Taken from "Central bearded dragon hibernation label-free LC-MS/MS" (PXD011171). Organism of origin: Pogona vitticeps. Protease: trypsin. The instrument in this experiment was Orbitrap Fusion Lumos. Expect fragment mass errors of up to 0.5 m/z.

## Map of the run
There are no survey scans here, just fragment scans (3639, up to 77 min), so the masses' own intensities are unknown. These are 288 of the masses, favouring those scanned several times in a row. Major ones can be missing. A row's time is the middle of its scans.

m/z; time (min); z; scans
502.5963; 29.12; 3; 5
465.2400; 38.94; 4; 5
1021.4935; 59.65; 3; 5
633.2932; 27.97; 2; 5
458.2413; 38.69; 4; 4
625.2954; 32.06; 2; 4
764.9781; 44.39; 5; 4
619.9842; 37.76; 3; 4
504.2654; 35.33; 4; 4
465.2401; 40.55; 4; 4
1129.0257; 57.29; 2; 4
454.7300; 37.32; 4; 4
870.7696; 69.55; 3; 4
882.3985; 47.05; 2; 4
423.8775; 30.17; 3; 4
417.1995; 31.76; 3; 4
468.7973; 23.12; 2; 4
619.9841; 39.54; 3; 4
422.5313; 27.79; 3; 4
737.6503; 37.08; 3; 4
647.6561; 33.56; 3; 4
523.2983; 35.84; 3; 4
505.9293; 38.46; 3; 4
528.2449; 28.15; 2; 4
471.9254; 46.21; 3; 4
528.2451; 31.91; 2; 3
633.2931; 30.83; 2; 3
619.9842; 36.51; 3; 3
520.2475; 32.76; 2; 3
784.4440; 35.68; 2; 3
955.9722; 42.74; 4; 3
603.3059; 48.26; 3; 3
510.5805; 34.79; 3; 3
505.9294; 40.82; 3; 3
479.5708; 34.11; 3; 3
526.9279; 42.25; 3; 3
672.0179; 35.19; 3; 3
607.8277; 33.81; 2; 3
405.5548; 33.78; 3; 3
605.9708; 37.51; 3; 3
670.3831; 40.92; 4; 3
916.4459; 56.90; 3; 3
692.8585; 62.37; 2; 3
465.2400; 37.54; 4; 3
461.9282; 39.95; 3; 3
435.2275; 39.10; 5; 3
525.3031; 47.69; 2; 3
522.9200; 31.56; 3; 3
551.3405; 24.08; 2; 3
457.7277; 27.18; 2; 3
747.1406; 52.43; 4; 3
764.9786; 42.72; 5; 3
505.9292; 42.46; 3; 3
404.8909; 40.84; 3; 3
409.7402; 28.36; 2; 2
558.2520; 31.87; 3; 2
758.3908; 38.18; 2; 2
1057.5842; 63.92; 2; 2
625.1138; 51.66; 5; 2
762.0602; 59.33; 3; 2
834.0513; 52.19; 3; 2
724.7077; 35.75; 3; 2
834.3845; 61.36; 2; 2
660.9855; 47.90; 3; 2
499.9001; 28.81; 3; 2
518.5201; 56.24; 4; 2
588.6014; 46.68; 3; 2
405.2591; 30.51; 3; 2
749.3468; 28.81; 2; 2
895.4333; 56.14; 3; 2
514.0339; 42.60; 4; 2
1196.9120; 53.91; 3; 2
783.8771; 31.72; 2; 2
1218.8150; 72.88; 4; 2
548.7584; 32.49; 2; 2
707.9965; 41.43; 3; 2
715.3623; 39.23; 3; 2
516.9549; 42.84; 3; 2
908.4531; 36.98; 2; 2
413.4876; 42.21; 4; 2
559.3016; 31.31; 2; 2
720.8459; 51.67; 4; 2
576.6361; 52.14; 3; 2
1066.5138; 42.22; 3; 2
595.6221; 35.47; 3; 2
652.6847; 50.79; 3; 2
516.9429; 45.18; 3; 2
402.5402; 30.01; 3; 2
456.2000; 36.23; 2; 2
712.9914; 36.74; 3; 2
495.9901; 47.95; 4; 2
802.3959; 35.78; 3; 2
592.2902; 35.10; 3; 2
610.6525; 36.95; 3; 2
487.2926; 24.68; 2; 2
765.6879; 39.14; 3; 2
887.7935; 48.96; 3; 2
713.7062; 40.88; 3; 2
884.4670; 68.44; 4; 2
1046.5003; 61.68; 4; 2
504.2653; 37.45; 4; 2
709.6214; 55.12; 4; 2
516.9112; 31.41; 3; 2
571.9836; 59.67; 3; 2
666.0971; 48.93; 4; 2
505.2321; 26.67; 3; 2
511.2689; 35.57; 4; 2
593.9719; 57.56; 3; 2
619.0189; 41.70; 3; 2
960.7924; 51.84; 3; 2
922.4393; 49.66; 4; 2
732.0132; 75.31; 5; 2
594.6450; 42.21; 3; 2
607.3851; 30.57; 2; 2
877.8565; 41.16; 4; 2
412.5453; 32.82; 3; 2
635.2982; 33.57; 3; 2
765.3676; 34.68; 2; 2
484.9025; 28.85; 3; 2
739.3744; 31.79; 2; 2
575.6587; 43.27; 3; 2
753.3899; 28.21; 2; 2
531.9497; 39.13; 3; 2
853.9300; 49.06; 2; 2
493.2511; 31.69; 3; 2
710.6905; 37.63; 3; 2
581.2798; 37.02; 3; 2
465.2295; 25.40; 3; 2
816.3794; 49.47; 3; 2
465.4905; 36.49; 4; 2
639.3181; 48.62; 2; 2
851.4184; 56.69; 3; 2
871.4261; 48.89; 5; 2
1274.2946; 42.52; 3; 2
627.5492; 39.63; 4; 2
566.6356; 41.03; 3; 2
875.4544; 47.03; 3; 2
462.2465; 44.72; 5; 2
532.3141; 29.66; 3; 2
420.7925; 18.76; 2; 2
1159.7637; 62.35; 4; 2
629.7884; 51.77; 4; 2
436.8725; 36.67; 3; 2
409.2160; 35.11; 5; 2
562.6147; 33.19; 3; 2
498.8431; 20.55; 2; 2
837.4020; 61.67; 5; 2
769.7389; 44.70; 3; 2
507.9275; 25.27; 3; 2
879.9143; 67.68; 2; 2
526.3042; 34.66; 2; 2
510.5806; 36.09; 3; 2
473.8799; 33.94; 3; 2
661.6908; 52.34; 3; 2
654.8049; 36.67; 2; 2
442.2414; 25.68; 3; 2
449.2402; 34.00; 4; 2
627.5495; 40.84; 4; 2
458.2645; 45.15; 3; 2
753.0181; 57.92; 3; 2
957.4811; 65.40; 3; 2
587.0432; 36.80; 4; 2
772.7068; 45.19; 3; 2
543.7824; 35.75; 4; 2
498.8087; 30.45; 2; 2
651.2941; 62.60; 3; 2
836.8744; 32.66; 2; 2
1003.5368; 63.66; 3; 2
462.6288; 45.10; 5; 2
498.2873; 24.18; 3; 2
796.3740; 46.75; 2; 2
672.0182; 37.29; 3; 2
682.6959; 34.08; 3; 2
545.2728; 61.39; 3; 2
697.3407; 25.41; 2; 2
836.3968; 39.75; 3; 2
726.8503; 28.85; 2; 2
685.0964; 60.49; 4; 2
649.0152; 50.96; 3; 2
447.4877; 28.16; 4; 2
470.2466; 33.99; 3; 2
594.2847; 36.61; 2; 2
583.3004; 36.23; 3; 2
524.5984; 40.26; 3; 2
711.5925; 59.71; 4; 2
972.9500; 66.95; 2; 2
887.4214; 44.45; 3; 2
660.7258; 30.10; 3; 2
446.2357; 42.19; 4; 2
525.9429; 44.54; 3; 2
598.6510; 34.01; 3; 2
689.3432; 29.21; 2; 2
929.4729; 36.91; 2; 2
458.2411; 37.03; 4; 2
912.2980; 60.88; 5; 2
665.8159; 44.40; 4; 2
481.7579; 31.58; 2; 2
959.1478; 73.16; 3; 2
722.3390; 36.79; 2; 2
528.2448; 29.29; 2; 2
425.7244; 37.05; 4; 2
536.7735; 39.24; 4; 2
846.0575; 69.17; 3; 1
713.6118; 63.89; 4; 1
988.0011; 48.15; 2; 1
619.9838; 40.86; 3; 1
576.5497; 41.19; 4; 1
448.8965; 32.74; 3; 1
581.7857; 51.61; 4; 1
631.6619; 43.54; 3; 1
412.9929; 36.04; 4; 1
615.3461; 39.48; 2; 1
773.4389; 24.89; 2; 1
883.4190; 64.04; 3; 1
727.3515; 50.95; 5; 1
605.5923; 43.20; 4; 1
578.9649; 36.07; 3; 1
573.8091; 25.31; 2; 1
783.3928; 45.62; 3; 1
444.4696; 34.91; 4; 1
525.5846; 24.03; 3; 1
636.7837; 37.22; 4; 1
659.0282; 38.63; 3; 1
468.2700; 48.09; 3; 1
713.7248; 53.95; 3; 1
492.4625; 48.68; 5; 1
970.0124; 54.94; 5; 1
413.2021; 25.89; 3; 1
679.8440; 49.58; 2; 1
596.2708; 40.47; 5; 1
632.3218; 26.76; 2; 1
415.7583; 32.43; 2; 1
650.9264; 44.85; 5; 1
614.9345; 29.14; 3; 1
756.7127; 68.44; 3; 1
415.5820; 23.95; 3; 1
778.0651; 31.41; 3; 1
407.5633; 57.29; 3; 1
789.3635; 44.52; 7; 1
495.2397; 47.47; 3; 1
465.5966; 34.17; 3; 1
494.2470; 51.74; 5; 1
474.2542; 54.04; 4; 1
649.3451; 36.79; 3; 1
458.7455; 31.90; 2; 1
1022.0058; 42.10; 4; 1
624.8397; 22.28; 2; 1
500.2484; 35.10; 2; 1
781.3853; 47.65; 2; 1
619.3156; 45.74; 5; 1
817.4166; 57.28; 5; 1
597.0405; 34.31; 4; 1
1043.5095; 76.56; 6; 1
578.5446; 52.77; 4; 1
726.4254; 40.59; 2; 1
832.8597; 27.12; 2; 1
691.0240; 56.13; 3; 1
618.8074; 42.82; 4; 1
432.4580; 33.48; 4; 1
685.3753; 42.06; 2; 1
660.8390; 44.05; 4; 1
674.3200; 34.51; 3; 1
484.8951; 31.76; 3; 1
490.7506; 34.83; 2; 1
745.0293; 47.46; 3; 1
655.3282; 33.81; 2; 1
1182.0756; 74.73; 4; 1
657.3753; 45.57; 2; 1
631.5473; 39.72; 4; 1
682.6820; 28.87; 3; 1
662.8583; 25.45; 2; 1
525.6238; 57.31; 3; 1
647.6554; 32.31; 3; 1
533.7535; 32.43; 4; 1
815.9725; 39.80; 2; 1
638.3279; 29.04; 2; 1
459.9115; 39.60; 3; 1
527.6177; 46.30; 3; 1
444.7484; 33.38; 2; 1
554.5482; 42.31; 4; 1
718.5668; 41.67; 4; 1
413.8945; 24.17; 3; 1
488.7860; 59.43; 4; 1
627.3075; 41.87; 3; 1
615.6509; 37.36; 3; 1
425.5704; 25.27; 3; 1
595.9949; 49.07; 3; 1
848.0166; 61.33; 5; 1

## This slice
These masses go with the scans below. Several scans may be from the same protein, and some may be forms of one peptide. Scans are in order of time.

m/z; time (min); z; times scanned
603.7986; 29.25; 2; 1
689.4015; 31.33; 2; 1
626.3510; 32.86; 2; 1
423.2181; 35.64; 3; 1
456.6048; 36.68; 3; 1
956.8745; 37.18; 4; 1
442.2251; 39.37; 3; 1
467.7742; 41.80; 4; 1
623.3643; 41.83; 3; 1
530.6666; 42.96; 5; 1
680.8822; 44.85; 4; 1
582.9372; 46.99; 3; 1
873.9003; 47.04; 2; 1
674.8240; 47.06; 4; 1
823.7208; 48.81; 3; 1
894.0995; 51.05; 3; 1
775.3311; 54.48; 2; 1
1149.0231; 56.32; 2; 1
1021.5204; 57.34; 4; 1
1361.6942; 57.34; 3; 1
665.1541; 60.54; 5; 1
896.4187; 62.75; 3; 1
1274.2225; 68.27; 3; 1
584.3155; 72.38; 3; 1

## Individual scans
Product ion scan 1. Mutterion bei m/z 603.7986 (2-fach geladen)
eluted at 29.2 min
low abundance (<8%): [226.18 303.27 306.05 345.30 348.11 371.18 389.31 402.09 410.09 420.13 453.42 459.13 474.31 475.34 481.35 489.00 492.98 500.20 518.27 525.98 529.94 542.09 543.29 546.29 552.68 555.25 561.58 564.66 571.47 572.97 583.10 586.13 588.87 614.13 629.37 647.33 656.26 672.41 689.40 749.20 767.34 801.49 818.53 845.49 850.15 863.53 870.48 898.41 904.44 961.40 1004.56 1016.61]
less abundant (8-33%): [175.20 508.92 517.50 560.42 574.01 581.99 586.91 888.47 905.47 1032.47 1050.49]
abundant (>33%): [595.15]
Peptide call: (ac)-MKSEETRQR (confidence 99%)
Source protein: Solute carrier family 41 member (SLC41A3, A0A6J0VGZ0)
Fragment annotation: precursor-18^2 595.15, y7-17 888.47, y7 905.47, b8 1032.47, y8^2 517.50, y4 560.42, y1 175.20, b7 904.44, y6-17 801.49, y4-17 543.29, y6 818.53, b4-18 500.20, y5-17 672.41, y5 689.40, b5 647.33, y5^2 345.30, y2 303.27, a8 1004.56, b3 389.31, b4 518.27, y8-17 1016.61, b5-18 629.37, b3-18 371.18, y4 M+1 561.58

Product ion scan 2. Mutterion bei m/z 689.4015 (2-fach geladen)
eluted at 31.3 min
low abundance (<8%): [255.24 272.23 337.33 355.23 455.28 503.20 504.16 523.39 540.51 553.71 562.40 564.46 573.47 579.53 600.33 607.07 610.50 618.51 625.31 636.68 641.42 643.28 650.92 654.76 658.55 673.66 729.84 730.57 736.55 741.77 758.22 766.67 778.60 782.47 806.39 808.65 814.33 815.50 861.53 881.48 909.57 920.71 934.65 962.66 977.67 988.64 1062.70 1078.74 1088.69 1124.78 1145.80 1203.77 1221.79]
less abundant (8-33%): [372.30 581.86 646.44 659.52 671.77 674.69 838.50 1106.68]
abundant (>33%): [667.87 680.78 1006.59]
Peptide call: SKRPAPVPTATPR (confidence 99%)
Source protein: LIM domain-binding protein 3 isoform X1 (LDB3, A0A6J0ULN4)
Fragment annotation: y10 1006.59, precursor-18^2 680.78, b3 372.30, b11 1106.68, y11^2 581.86, y8 838.50, b8-18 815.50, b7 736.55, y2-17 255.24, b11-18 1088.69, y9 909.57, b5-17 523.39, b5 540.51, b9 934.65, y2 272.23, a10 977.67, b12 1203.77, y9^2 455.28

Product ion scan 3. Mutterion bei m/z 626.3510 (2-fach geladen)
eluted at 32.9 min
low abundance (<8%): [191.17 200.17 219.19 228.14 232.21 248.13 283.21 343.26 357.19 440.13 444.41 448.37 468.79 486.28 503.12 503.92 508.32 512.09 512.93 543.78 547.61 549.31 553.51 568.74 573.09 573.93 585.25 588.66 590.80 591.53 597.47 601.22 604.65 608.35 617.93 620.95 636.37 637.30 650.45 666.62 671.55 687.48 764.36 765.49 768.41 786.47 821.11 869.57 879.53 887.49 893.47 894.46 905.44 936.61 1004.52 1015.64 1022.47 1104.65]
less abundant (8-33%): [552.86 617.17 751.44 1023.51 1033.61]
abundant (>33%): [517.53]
Peptide call: FAPGKTTTTVTK (confidence 99%)
Source protein: LIM domain-binding protein 3 isoform X1 (LDB3, A0A6J0ULN4)
Fragment annotation: y10^2 517.53, y10 1033.61, y7 751.44, y11^2 552.86, precursor-18^2 617.17, y9 936.61, y10-18^2 508.32, b8-18 786.47, a2 191.17, b2 219.19, y8 879.53, y2 248.13, b10 1004.52, b9-18 887.49, y5 549.31, y6 650.45

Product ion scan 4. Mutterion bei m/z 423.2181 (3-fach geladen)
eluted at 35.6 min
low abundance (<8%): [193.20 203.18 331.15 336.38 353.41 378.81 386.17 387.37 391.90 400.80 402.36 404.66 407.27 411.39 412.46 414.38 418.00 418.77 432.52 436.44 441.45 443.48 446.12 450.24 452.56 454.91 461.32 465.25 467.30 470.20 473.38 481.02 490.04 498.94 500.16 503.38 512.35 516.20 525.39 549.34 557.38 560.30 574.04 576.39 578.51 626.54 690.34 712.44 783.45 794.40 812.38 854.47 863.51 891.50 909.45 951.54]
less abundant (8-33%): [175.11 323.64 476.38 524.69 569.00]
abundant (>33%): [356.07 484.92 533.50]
Peptide call: MAPPASRGPPMR (confidence 99%)
Source protein: Coiled-coil-helix-coiled-coil-helix domain-containing protein 2 (CHCHD2, A0A6J0UFZ7)
Fragment annotation: y10^2 533.50, y9^2 484.92, b7^2 or y10^3 356.07, y11^2 569.00, y1 175.11, y10-18^2 or y10-17^2 524.69, y9^3 323.64, y8^2 436.44, b2 203.18, y9-17 951.54, y5 557.38, y4 500.16, y7^2 400.80

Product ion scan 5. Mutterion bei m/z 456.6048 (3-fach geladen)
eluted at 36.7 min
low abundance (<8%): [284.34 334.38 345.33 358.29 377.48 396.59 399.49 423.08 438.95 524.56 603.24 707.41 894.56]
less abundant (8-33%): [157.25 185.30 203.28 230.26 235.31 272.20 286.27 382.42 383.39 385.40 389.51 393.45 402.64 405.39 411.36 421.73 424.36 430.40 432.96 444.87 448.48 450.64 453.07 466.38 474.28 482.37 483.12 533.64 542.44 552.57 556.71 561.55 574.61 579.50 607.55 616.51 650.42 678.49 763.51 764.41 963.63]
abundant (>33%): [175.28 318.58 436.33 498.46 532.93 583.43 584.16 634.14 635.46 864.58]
Peptide call: TTTTVTKHILPR (confidence 99%)
Source protein: LIM domain-binding protein 3 isoform X1 (LDB3, A0A6J0ULN4)
Fragment annotation: y10^2 583.43, y5 635.46, y9^2 532.93, y7 864.58, y1 175.28, y4 498.46, y5^2 318.58, y11^2 634.14, y3 385.40, y7^2 432.96, y8^2 482.37, b2 203.28, y6 763.51, y2 272.20, b4 405.39, y8 963.63, y1-18 157.25, y6 M+1 764.41, y10^3 389.51, y6^2 382.42, b3-18 286.27, y11^3 423.08, b7-18^2 358.29

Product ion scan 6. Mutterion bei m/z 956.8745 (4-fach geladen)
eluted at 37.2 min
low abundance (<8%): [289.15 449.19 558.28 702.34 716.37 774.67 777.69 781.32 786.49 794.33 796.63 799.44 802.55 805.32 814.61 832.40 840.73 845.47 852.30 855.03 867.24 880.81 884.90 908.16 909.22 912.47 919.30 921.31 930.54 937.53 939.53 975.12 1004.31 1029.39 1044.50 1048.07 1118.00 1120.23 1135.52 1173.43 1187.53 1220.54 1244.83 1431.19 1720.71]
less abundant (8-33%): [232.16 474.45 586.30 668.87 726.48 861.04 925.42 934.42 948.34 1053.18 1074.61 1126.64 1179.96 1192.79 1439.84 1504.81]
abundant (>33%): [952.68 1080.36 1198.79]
Peptide call: C(cam)QC(cam)HPGYSGVRC(cam)EEPPSC(cam)PDDC(cam)NDQGRC(cam)VDGR (confidence 99%)
Source protein: Tenascin-X isoform X1 (TNXB, A0ABM5FGU7)
Fragment annotation: y28^3 1080.36, precursor-18^4 952.68, b30^3 1198.79, y18^2 1053.18, y30^3 1179.96, b14^2 861.04, y2 232.16, y8^2 474.45, y12^2 726.48, b24^2 1439.84, y28-18^3 1074.61, y11^2 668.87, b4 586.30, b30-18^3 or b30-17^3 1192.79, b20^2 1187.53, y15^2 912.47, y14^2 832.40, b3 449.19, y17^2 1004.31, b14 1720.71, b2 289.15

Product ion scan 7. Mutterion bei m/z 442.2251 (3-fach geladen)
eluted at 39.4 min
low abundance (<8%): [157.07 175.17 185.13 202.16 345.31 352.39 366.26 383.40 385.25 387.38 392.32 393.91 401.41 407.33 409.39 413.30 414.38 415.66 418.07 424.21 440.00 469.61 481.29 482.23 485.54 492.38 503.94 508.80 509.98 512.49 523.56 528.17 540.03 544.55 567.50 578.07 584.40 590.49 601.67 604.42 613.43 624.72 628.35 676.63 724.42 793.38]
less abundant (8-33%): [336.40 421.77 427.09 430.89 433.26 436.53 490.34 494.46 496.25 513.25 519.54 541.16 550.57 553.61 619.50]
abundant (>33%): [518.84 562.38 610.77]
Peptide call: SNSGVRLDSYAR (confidence 99%)
Source protein: Phosphorylase b kinase regulatory subunit (PHKA1, A0ABM5EWK5)
Fragment annotation: y10^2 562.38, y9^2 518.84, y8^2 490.34, y11^2 619.50, y4 496.25, y10-18^2 553.61, precursor-18^3 436.53, y3 409.39, b2 202.16, y6 724.42, y1 175.17

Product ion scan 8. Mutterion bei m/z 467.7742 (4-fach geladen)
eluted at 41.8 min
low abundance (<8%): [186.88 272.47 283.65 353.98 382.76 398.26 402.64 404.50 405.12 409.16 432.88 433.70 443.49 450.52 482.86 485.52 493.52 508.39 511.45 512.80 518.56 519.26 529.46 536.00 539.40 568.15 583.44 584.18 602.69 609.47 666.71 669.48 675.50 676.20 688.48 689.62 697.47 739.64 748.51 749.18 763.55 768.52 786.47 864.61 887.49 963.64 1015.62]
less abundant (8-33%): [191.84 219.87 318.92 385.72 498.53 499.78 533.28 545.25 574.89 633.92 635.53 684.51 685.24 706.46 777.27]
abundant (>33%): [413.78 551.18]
Compared with scan 5, the neutral mass is about 500.28 Da heavier. Shared peaks include that scan's y2, y4, y5, y6, y7, y8, y10^2 and y11^2.
Peptide call: FAPGKTTTTVTKHILPR (confidence 99%)
Source protein: LIM domain-binding protein 3 isoform X1 (LDB3, A0A6J0ULN4)
Fragment annotation: y14^2 777.27, y5 635.53, y13^3 499.78, y11^2 633.92, y12^2 684.51, y9^2 or b15^3 533.28, y4 498.53, y7 864.61, y10^2 583.44, y6 763.55, y2 272.47, y8 963.64

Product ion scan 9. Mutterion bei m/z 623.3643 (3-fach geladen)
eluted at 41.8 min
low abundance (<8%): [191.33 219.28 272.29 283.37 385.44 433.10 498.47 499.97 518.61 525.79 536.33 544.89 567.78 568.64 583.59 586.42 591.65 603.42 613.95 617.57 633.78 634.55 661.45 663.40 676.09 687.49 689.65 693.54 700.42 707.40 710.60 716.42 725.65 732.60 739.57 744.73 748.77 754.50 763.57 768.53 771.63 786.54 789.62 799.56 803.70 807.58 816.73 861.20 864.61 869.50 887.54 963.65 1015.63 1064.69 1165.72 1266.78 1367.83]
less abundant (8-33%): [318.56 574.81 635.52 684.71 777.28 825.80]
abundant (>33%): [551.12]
The same neutral mass as scan 8, at another charge and at about the same time. The peaks in common include scan 8's y4, y5, y6, y7, y8, y10^2, y12^2 and y14^2.
Peptide call: FAPGKTTTTVTKHILPR (confidence 99%)
Source protein: LIM domain-binding protein 3 isoform X1 (LDB3, A0A6J0ULN4)
Fragment annotation: y15^3 551.12, y15^2 825.80, y12^2 684.71, y14^2 777.28, y5 635.52, y5^2 318.56, y7 864.61, y13^2 748.77, y4 498.47, y3 385.44, y6 763.57, b8-18 786.54, y15-18^2 816.73, b2 219.28, b9-18 887.54, y13-18^2 739.57, y10^2 583.59, y11 1266.78, y9 1064.69, y10 1165.72, y8 963.65, y2 272.29

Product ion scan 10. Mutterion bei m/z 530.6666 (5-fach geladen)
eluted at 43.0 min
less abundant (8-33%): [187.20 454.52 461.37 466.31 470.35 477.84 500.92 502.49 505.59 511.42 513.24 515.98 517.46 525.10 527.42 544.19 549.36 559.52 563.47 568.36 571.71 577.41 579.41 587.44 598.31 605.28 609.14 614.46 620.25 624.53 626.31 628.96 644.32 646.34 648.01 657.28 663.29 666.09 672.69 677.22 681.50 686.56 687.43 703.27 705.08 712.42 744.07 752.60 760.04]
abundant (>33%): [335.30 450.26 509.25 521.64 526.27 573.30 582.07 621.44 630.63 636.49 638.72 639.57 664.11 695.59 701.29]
Peptide call: RGAKPPSPEELNLPKDEAGNVDC(cam)R (confidence 99%)
Source protein: Phosphorylase b kinase regulatory subunit (PHKA1, A0ABM5EWK5)
Fragment annotation: b13^2 695.59, b12^2 638.72, y3 450.26, y2 335.30, b20^3 701.29, b11^2 582.07, y4 549.36, b14^2 744.07, y5 663.29

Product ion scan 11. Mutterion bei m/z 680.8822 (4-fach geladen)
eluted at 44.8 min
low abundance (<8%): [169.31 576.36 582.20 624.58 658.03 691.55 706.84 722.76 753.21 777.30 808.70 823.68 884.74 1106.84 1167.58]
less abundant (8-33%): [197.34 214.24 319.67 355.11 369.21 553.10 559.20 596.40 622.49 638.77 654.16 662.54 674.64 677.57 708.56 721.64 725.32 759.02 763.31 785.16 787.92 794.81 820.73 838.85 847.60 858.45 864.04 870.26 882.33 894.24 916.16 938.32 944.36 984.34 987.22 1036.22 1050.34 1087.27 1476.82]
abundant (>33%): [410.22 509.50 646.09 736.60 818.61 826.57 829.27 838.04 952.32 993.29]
Peptide call: SKRPAPVPTATPRIDSPMPVIPHQK (confidence 99%)
Source protein: LIM domain-binding protein 3 isoform X1 (LDB3, A0A6J0ULN4)
Fragment annotation: b18^2 952.32, b16^2 838.04, y7 818.61, b16-18^2 829.27, y18^2 993.29, y4 509.50, b7 736.60, y7^2 410.22, b7^2 369.21, b15^2 794.81, y5 622.49, b20^2 1050.34, a7 708.56, y18^3 662.54, y16^2 894.24, y6 721.64, y18-18^2 984.34, b16^3 559.20, b6^2 319.67, y15^2 858.45, y6 M+1 722.76

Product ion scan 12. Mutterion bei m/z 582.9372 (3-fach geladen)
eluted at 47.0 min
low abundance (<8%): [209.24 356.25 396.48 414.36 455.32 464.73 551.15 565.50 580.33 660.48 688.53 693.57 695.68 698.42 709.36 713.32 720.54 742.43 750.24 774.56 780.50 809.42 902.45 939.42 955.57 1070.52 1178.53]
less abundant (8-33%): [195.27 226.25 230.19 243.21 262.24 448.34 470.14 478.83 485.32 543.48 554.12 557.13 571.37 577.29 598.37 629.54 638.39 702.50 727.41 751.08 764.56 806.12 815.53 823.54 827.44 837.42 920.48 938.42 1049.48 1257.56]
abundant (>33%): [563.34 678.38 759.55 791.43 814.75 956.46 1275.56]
Peptide call: TQNKPEEELDDWSR (confidence 99%)
Source protein: LIM domain-binding protein 3 isoform X1 (LDB3, A0A6J0ULN4)
Fragment annotation: y5 678.38, y10 1275.56, y12^2 759.55, y6 791.43, y4 563.34, b8 956.46, y3 448.34, y7 920.48, y10^2 638.39, b2 230.19, y11^2 702.50, y8 1049.48, b7 827.44, b8^2 478.83, precursor-18^3 577.29, y10-18 1257.56, y13^2 823.54, y10-18^2 629.54, y2 262.24, b6 698.42, y9 1178.53, y6^2 396.48, y7-18 902.45, b7-18 809.42, y11-18^2 693.57, b7^2 414.36, b4-17 455.32

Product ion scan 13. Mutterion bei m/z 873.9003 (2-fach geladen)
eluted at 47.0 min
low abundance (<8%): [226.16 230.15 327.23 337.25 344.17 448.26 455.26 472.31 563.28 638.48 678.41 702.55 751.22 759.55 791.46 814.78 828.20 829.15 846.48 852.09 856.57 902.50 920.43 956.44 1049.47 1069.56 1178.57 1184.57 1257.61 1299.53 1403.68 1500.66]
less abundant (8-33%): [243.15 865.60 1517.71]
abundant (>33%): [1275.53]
The same neutral mass as scan 12, in a different charge state and at about the same time. Shared peaks include scan 12's y6, y7, y8, y9, y10, y10^2, y11^2 and y12^2.
Peptide call: TQNKPEEELDDWSR (confidence 99%)
Source protein: LIM domain-binding protein 3 isoform X1 (LDB3, A0A6J0ULN4)
Fragment annotation: y10 1275.53, y12 1517.71, b2 230.15, y11^2 702.55, y12^2 759.55, y3 448.26, y11 1403.68, y8 1049.47, y4 563.28, y7 920.43, b3 344.17, y9 1178.57, y6 791.46, b11 1299.53, y10-18 1257.61, b10 1184.57, y10^2 638.48, b4-17 455.26, y12-17 1500.66, b4 472.31, b8 956.44, b3-17 327.23, y7-18 902.50, b9 1069.56

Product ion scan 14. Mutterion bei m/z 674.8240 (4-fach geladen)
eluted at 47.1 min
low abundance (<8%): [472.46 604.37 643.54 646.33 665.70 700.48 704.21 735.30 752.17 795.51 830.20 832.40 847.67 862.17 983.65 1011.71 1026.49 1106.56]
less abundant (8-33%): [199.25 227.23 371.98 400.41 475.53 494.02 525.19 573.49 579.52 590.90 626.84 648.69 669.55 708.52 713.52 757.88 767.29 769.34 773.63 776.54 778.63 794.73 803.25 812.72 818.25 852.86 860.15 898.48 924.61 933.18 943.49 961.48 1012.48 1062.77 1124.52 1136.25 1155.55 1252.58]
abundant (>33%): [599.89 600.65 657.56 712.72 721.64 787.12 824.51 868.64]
Peptide call: ILAQM(ox)TGTEYMQDPDEDALRRAR (confidence 99%)
Source protein: a variant or close relative of LIM domain-binding protein 3 isoform X1 (LDB3, A0A6J0ULN4)
Fragment annotation: y10^2 599.89, y12^2 721.64, y13^2 787.12, y11^2 657.56, y21^3 824.51, y14^2 868.64, b9 961.48, y8^2 494.02, b10 1124.52, b9-18 943.49, y15^2 933.18, y18^2 1062.77, y14^3 579.52, a2 199.25, y19^3 757.88, b22-18^2 1252.58, y19^2 1136.25, b2 227.23, y13^3 525.19, y6^2 371.98, b5 or y14-18^3 573.49, b10-18 1106.56, b8 832.40, y16^2 983.65, a6 646.33

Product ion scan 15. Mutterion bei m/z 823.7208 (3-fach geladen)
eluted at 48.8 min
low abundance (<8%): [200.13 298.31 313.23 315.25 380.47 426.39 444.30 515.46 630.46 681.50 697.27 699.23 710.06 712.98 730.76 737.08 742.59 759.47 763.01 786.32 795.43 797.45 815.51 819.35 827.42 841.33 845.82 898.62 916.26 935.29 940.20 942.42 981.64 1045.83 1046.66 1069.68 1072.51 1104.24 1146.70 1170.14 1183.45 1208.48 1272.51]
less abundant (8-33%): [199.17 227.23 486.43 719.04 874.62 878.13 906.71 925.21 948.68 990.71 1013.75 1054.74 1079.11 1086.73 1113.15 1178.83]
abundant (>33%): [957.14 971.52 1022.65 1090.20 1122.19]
Relative to scan 14, this peptide measures about 227.13 Da lighter. Shared peaks include scan 14's b2. Shifted by that mass, divided by the ion's charge: scan 14's y8^2 to 380.47 (y6^2 here), y10^2 to 486.43 (y8^2 here), y19^2 to 1022.65 (y17^2 here).
Peptide call: ILAQMTGTEYM(ox)QDPDEDALRR (confidence 99%)
Source protein: LIM domain-binding protein 3 isoform X1 (LDB3, A0A6J0ULN4)
Fragment annotation: y19^2 1122.19, y17^2 1022.65, y16^2 957.14, y8 971.52, y15^2 906.71, y9 or y18^2 1086.73, a2 199.17, b2 227.23, y20^2 1178.83, y8^2 486.43, b18^2 or y17-18^2 1013.75, y19-18^2 1113.15, y7 874.62, y14^2 878.13, y4 515.46, y12^2 763.01, y6 759.47, y13^2 827.42, y11^2 681.50, b3 298.31, y6^2 380.47, y3 444.30, y5 630.46

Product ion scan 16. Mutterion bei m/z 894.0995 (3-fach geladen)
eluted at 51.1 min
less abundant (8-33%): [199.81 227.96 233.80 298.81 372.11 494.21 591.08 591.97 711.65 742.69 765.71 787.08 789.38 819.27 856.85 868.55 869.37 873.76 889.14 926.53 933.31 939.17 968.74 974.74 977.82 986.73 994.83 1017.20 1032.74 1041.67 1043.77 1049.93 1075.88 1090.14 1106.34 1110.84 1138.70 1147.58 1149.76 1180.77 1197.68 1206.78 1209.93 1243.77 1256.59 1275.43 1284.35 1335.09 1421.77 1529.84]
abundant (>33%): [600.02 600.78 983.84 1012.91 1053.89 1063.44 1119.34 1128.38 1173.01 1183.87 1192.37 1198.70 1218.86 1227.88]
Compared with scan 14, this peptide measures about 15.99 Da lighter. Recurring here: scan 14's y10^2, y13^2, y14^2, y15^2 and y16^2. Shifted by that mass, divided by the ion's charge: that scan's y19^2 to 1128.38.
Peptide call: ILAQMTGTEYMQDPDEDALRRAR (confidence 99%)
Source protein: a variant or close relative of LIM domain-binding protein 3 isoform X1 (LDB3, A0A6J0ULN4)
Fragment annotation: y21^2 1227.88, y19^2 1128.38, y10^2 600.02, y10 1198.70, y20^2 1192.37, y16^2 983.84, y8 986.73, y15^2 933.31, y22^2 1284.35, y6 742.69, y14^2 868.55, y13^2 787.08

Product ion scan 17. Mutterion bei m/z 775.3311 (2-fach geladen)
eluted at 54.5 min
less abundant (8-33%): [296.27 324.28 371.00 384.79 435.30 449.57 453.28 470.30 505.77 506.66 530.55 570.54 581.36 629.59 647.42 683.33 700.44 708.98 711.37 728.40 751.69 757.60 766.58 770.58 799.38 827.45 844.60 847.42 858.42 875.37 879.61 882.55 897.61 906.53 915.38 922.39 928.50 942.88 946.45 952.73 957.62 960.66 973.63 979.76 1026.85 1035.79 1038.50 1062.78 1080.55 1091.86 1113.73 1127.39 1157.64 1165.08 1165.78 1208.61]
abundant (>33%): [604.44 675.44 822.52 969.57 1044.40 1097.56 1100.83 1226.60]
Peptide call: C(cam)YEQFFAPTC(cam)AR (confidence 99%)
Source protein: LIM domain-binding protein 3 isoform X1 (LDB3, A0A6J0ULN4)
Fragment annotation: y7 822.52, y8 969.57, y5 604.44, y6 675.44, y10 1226.60, y9 1097.56, a2 296.27, b3 453.28, b2 324.28, precursor-18^2 766.58, b4 581.36, b5 728.40, b7 946.45, b5-17 711.37, b6 875.37, a5 700.44, b6-17 858.42, a6 847.42, b7-18 928.50, b3-18 435.30

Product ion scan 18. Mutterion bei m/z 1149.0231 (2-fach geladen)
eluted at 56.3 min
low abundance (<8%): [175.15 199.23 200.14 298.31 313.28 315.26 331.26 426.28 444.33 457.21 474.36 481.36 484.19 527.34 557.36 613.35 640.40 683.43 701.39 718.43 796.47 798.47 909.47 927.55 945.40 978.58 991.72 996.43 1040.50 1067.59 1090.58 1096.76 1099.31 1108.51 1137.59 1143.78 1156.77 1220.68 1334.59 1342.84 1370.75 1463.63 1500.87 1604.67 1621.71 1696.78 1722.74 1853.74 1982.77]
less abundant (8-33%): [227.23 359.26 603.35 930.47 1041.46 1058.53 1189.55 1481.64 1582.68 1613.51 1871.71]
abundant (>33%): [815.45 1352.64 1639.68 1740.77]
Against scan 16, this peptide measures about 383.25 Da lighter. Moved by the same mass: scan 16's y6 to 359.26 (y3 here), y8 to 603.35 (y5 here), y10 to 815.45 (y7 here).
Peptide call: ILAQMTGTEYMQDPDEDALR (confidence 99%)
Source protein: LIM domain-binding protein 3 isoform X1 (LDB3, A0A6J0ULN4)
Fragment annotation: y7 815.45, y14 1639.68, y15 1740.77, y11 1352.64, y10 1189.55, y12 1481.64, y16 1871.71, y8 930.47, y9 1058.53, y13 1582.68, y5 603.35, y3 359.26, b2 227.23, y9-17 1041.46, y15-18 1722.74, y12-18 1463.63, a2 199.23, y14-18 1621.71, b4 426.28, y16-18 1853.74, y4 474.36, b3 298.31, b6-18 640.40, b10-18 1090.58, y11-18 1334.59, b5 557.36, b9 945.40, b10 1108.51, y1 175.15, y6-17 701.39, y17-17 1982.77, y9-18 1040.50, y6 718.43, y4-17 457.21

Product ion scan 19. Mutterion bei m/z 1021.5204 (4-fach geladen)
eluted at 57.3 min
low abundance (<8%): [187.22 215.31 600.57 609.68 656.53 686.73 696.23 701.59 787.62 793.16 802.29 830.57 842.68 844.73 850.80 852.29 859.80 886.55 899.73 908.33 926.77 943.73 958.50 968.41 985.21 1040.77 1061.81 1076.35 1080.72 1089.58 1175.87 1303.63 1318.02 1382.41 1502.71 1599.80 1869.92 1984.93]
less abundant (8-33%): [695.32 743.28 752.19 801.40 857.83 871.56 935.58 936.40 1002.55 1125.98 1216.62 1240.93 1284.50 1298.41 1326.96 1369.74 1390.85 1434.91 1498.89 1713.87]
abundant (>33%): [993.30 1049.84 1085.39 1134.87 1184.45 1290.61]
Peptide call: ITPGSKSAQSQMSQGDLVVAIDGVNTEGMTHLEAQNKIK (confidence 99%)
Source protein: LIM domain-binding protein 3 isoform X1 (LDB3, A0A6J0ULN4)
Fragment annotation: y21^2 1134.87, y20^2 or b32^3 1085.39, y22^2 1184.45, y37^3 1290.61, b20^2 or y18^2 993.30, y19^2 1049.84, y25^2 1326.96, y23^2 1240.93, y17^2 935.58, y12 1369.74, y15^2 857.83, y21-18^2 or y21-17^2 1125.98, y15 1713.87, y13 1498.89, y24^2 1298.41, y26^2 1390.85, b12 1216.62, y14 1599.80, y8 943.73, y7 830.57, b2 215.31, y17 1869.92, y6 701.59, y18 1984.93, y9 1080.72, a2 187.22, b30^2 1502.71, b13 1303.63

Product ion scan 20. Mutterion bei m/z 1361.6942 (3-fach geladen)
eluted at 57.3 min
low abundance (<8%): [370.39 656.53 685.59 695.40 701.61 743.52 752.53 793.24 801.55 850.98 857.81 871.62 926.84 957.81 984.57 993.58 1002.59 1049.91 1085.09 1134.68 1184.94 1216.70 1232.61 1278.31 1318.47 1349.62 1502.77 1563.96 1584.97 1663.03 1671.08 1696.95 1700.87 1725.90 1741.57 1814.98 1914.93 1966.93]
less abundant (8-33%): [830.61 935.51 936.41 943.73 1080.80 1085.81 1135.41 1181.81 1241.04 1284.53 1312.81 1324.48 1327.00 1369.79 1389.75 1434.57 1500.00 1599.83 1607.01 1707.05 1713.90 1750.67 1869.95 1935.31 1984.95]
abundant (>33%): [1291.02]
The same neutral mass as scan 19, in a different charge state and at about the same time. The peaks in common include that scan's y15, y15^2, y17, y17^2, y18, y21^2, y23^2 and y25^2.
Peptide call: ITPGSKSAQSQMSQGDLVVAIDGVNTEGMTHLEAQNKIK (confidence 99%)
Source protein: LIM domain-binding protein 3 isoform X1 (LDB3, A0A6J0ULN4)
Fragment annotation: b26-18^2 or y37-18^3 1284.53, y17^2 935.51, y18 1984.95, y15 1713.90, y17 1869.95, y12 1369.79, y33^2 1750.67, y14 1599.83, y23^2 1241.04, y28^2 1500.00, y27^2 1434.57, y8 943.73, y38^3 1324.48, y37^2 1935.31, y10 1181.81, y7 830.61, y25^2 1327.00, y9 1080.80, y11 1312.81, y32^2 1707.05, y15^2 857.81, y3-18 370.39, b12 1216.70, y6 701.61, y20^2 1085.09, y33-18^2 1741.57, y15-17 1696.95, b19 1914.93, y18-18 1966.93, y21^2 1134.68, y12^2 685.59, y29^2 1563.96

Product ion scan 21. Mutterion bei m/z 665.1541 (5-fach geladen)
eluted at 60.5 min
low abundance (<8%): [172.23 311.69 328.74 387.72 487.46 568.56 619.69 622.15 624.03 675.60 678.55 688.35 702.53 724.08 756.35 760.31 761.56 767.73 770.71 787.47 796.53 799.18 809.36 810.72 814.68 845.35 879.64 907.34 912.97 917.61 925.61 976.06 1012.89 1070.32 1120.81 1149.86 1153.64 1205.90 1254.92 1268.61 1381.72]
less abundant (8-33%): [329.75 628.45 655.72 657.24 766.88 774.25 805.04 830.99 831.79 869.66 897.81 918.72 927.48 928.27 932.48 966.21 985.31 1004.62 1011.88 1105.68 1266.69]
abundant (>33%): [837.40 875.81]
Peptide call: LGASVTGIDPLEENIRTAELHTSFDPALAKR (confidence 99%)
Source protein: Ubiquinone biosynthesis O-methyltransferase, mitochondrial (COQ3, A0A6J0SRV9)
Fragment annotation: y6 655.72, y10 1105.68, y9 1004.62, y20^3 766.88, y18-18^2 1011.88, y7 770.71, b12 1153.64, y20^2 1149.86, y11^2 622.15, y12^2 678.55, y8 917.61, b9-18 796.53, y4 487.46, b9 814.68

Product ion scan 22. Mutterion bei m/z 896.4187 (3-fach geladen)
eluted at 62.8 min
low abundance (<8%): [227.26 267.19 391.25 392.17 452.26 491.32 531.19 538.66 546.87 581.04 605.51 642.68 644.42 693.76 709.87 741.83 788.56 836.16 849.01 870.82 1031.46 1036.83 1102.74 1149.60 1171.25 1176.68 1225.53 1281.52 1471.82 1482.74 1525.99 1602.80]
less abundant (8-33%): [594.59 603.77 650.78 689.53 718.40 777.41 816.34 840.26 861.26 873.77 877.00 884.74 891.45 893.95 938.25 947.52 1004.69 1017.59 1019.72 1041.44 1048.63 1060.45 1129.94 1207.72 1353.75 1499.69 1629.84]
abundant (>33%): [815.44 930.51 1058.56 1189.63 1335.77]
Against scan 18, the neutral mass is about 390.20 Da heavier. Recurring here: that scan's y6, y7, y8, y9 and y10. Moved by the same mass: that scan's b5 to 947.52 (b8 here), b9 to 1335.77 (b12 here).
Peptide call: SFRILAQMTGTEYMQDPDEDALR (confidence 99%)
Source protein: LIM domain-binding protein 3 isoform X1 (LDB3, A0A6J0ULN4)
Fragment annotation: y7 815.44, y10 1189.63, b12 1335.77, y8 930.51, y9 1058.56, y9-17 1041.44, y7 M+1 816.34, b9 1048.63, b8 947.52, y6 718.40, b11^2 603.77, b14 1629.84, a7 788.56, b3 391.25

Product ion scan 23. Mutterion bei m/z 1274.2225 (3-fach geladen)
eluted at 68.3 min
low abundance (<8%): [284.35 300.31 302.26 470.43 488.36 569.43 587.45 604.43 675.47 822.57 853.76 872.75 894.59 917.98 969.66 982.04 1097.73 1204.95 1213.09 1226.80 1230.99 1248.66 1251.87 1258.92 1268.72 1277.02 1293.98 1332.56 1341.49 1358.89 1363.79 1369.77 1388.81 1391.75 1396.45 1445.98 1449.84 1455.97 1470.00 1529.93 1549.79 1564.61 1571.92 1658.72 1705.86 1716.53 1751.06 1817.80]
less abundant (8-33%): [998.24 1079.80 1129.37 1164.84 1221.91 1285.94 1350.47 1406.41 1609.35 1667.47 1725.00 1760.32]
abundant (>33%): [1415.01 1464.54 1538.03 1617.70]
Relative to scan 17, the neutral mass is about 2271.00 Da heavier. Recurring here: scan 17's y5, y6, y7, y8, y9 and y10.
Peptide call: TSLADVC(cam)FVEEQNAVYC(cam)ERC(cam)YEQFFAPTC(cam)AR (confidence 99%)
Source protein: LIM domain-binding protein 3 isoform X1 (LDB3, A0A6J0ULN4)
Fragment annotation: y25^2 1617.70, y22^2 1415.01, y24^2 1538.03, y23^2 1464.54, y27^2 1725.00, y26^2 1667.47, y21^2 1350.47, y20^2 1285.94, y16^2 1079.80, y28^2 1760.32, y19^2 1221.91, b26^2 1609.35, y17^2 1129.37, y18^2 1164.84, y15^2 998.24, y5 604.43, y9 1097.73, b5 488.36, b6 587.45, b3-18 284.35, y6 675.47, b5-18 470.43, y10 1226.80, y8 969.66, y12 1549.79, y7 822.57, b6-18 569.43, y14-17 1817.80, y14^2 917.98, b11 1251.87, b3 302.26, b8 894.59, y13 1705.86

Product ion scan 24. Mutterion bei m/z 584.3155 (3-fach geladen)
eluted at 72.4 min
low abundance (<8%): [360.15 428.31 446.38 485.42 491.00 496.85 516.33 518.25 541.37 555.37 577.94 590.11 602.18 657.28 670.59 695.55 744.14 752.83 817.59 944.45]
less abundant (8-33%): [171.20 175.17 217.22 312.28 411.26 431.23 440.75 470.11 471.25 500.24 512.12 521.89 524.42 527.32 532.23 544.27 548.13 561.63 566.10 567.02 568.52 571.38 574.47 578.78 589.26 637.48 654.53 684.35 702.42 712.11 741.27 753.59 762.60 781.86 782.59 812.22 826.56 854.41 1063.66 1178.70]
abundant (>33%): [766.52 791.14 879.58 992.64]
Peptide call: GLGTDEDAIIEILVHR (confidence 99%)
Source protein: Annexin (ANXA4, A0ABM5EP80)
Fragment annotation: y7 879.58, y14^2 791.14, y6 766.52, y8 992.64, y4 524.42, y5 637.48, y12^2 712.11, y3 411.26, y9 1063.66, y10 1178.70, b2 171.20, b9-18 854.41, y11^2 654.53, y2 312.28, y13^2 762.60, y13-18^2 753.59, y1 175.17, y8^2 496.85, b6-18 555.37

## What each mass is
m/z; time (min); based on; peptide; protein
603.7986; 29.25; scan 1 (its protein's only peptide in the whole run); (ac)-MKSEETRQR; SLC41A3 (rests on one peptide)
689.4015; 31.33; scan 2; SKRPAPVPTATPR; LDB3
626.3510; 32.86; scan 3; FAPGKTTTTVTK; LDB3
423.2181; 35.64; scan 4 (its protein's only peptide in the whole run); MAPPASRGPPMR; CHCHD2 (rests on one peptide)
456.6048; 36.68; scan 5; TTTTVTKHILPR; LDB3
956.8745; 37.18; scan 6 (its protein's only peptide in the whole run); C(cam)QC(cam)HPGYSGVRC(cam)EEPPSC(cam)PDDC(cam)NDQGRC(cam)VDGR; TNXB (rests on one peptide)
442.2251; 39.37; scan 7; SNSGVRLDSYAR; PHKA1
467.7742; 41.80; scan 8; FAPGKTTTTVTKHILPR; LDB3
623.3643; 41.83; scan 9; FAPGKTTTTVTKHILPR; LDB3
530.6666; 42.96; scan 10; RGAKPPSPEELNLPKDEAGNVDC(cam)R; PHKA1
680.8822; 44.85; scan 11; SKRPAPVPTATPRIDSPMPVIPHQK; LDB3
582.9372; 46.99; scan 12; TQNKPEEELDDWSR; LDB3
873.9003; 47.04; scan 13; TQNKPEEELDDWSR; LDB3
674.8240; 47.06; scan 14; ILAQM(ox)TGTEYMQDPDEDALRRAR; a variant or close relative of LDB3
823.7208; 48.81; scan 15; ILAQMTGTEYM(ox)QDPDEDALRR; LDB3
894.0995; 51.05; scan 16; ILAQMTGTEYMQDPDEDALRRAR; a variant or close relative of LDB3
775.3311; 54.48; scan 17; C(cam)YEQFFAPTC(cam)AR; LDB3
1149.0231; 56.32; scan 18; ILAQMTGTEYMQDPDEDALR; LDB3
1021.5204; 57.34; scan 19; ITPGSKSAQSQMSQGDLVVAIDGVNTEGMTHLEAQNKIK; LDB3
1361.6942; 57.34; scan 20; ITPGSKSAQSQMSQGDLVVAIDGVNTEGMTHLEAQNKIK; LDB3
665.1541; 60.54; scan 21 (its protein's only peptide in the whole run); LGASVTGIDPLEENIRTAELHTSFDPALAKR; COQ3 (rests on one peptide)
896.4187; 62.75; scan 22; SFRILAQMTGTEYMQDPDEDALR; LDB3
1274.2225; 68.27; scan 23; TSLADVC(cam)FVEEQNAVYC(cam)ERC(cam)YEQFFAPTC(cam)AR; LDB3
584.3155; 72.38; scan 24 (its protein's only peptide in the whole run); GLGTDEDAIIEILVHR; ANXA4 (rests on one peptide)

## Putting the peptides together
- Scans 2, 3, 5, 8, 9, 11, 12, 13, 14, 15, 16, 17, 18, 19, 20, 22 and 23: 13 peptides of LIM domain-binding protein 3 isoform X1 (LDB3, A0A6J0ULN4) or of its close relatives.
- Scans 7 and 10: 2 peptides of Phosphorylase b kinase regulatory subunit (PHKA1, A0ABM5EWK5). These scans cover residues 5-16 and 742-765 of its 1239 residues.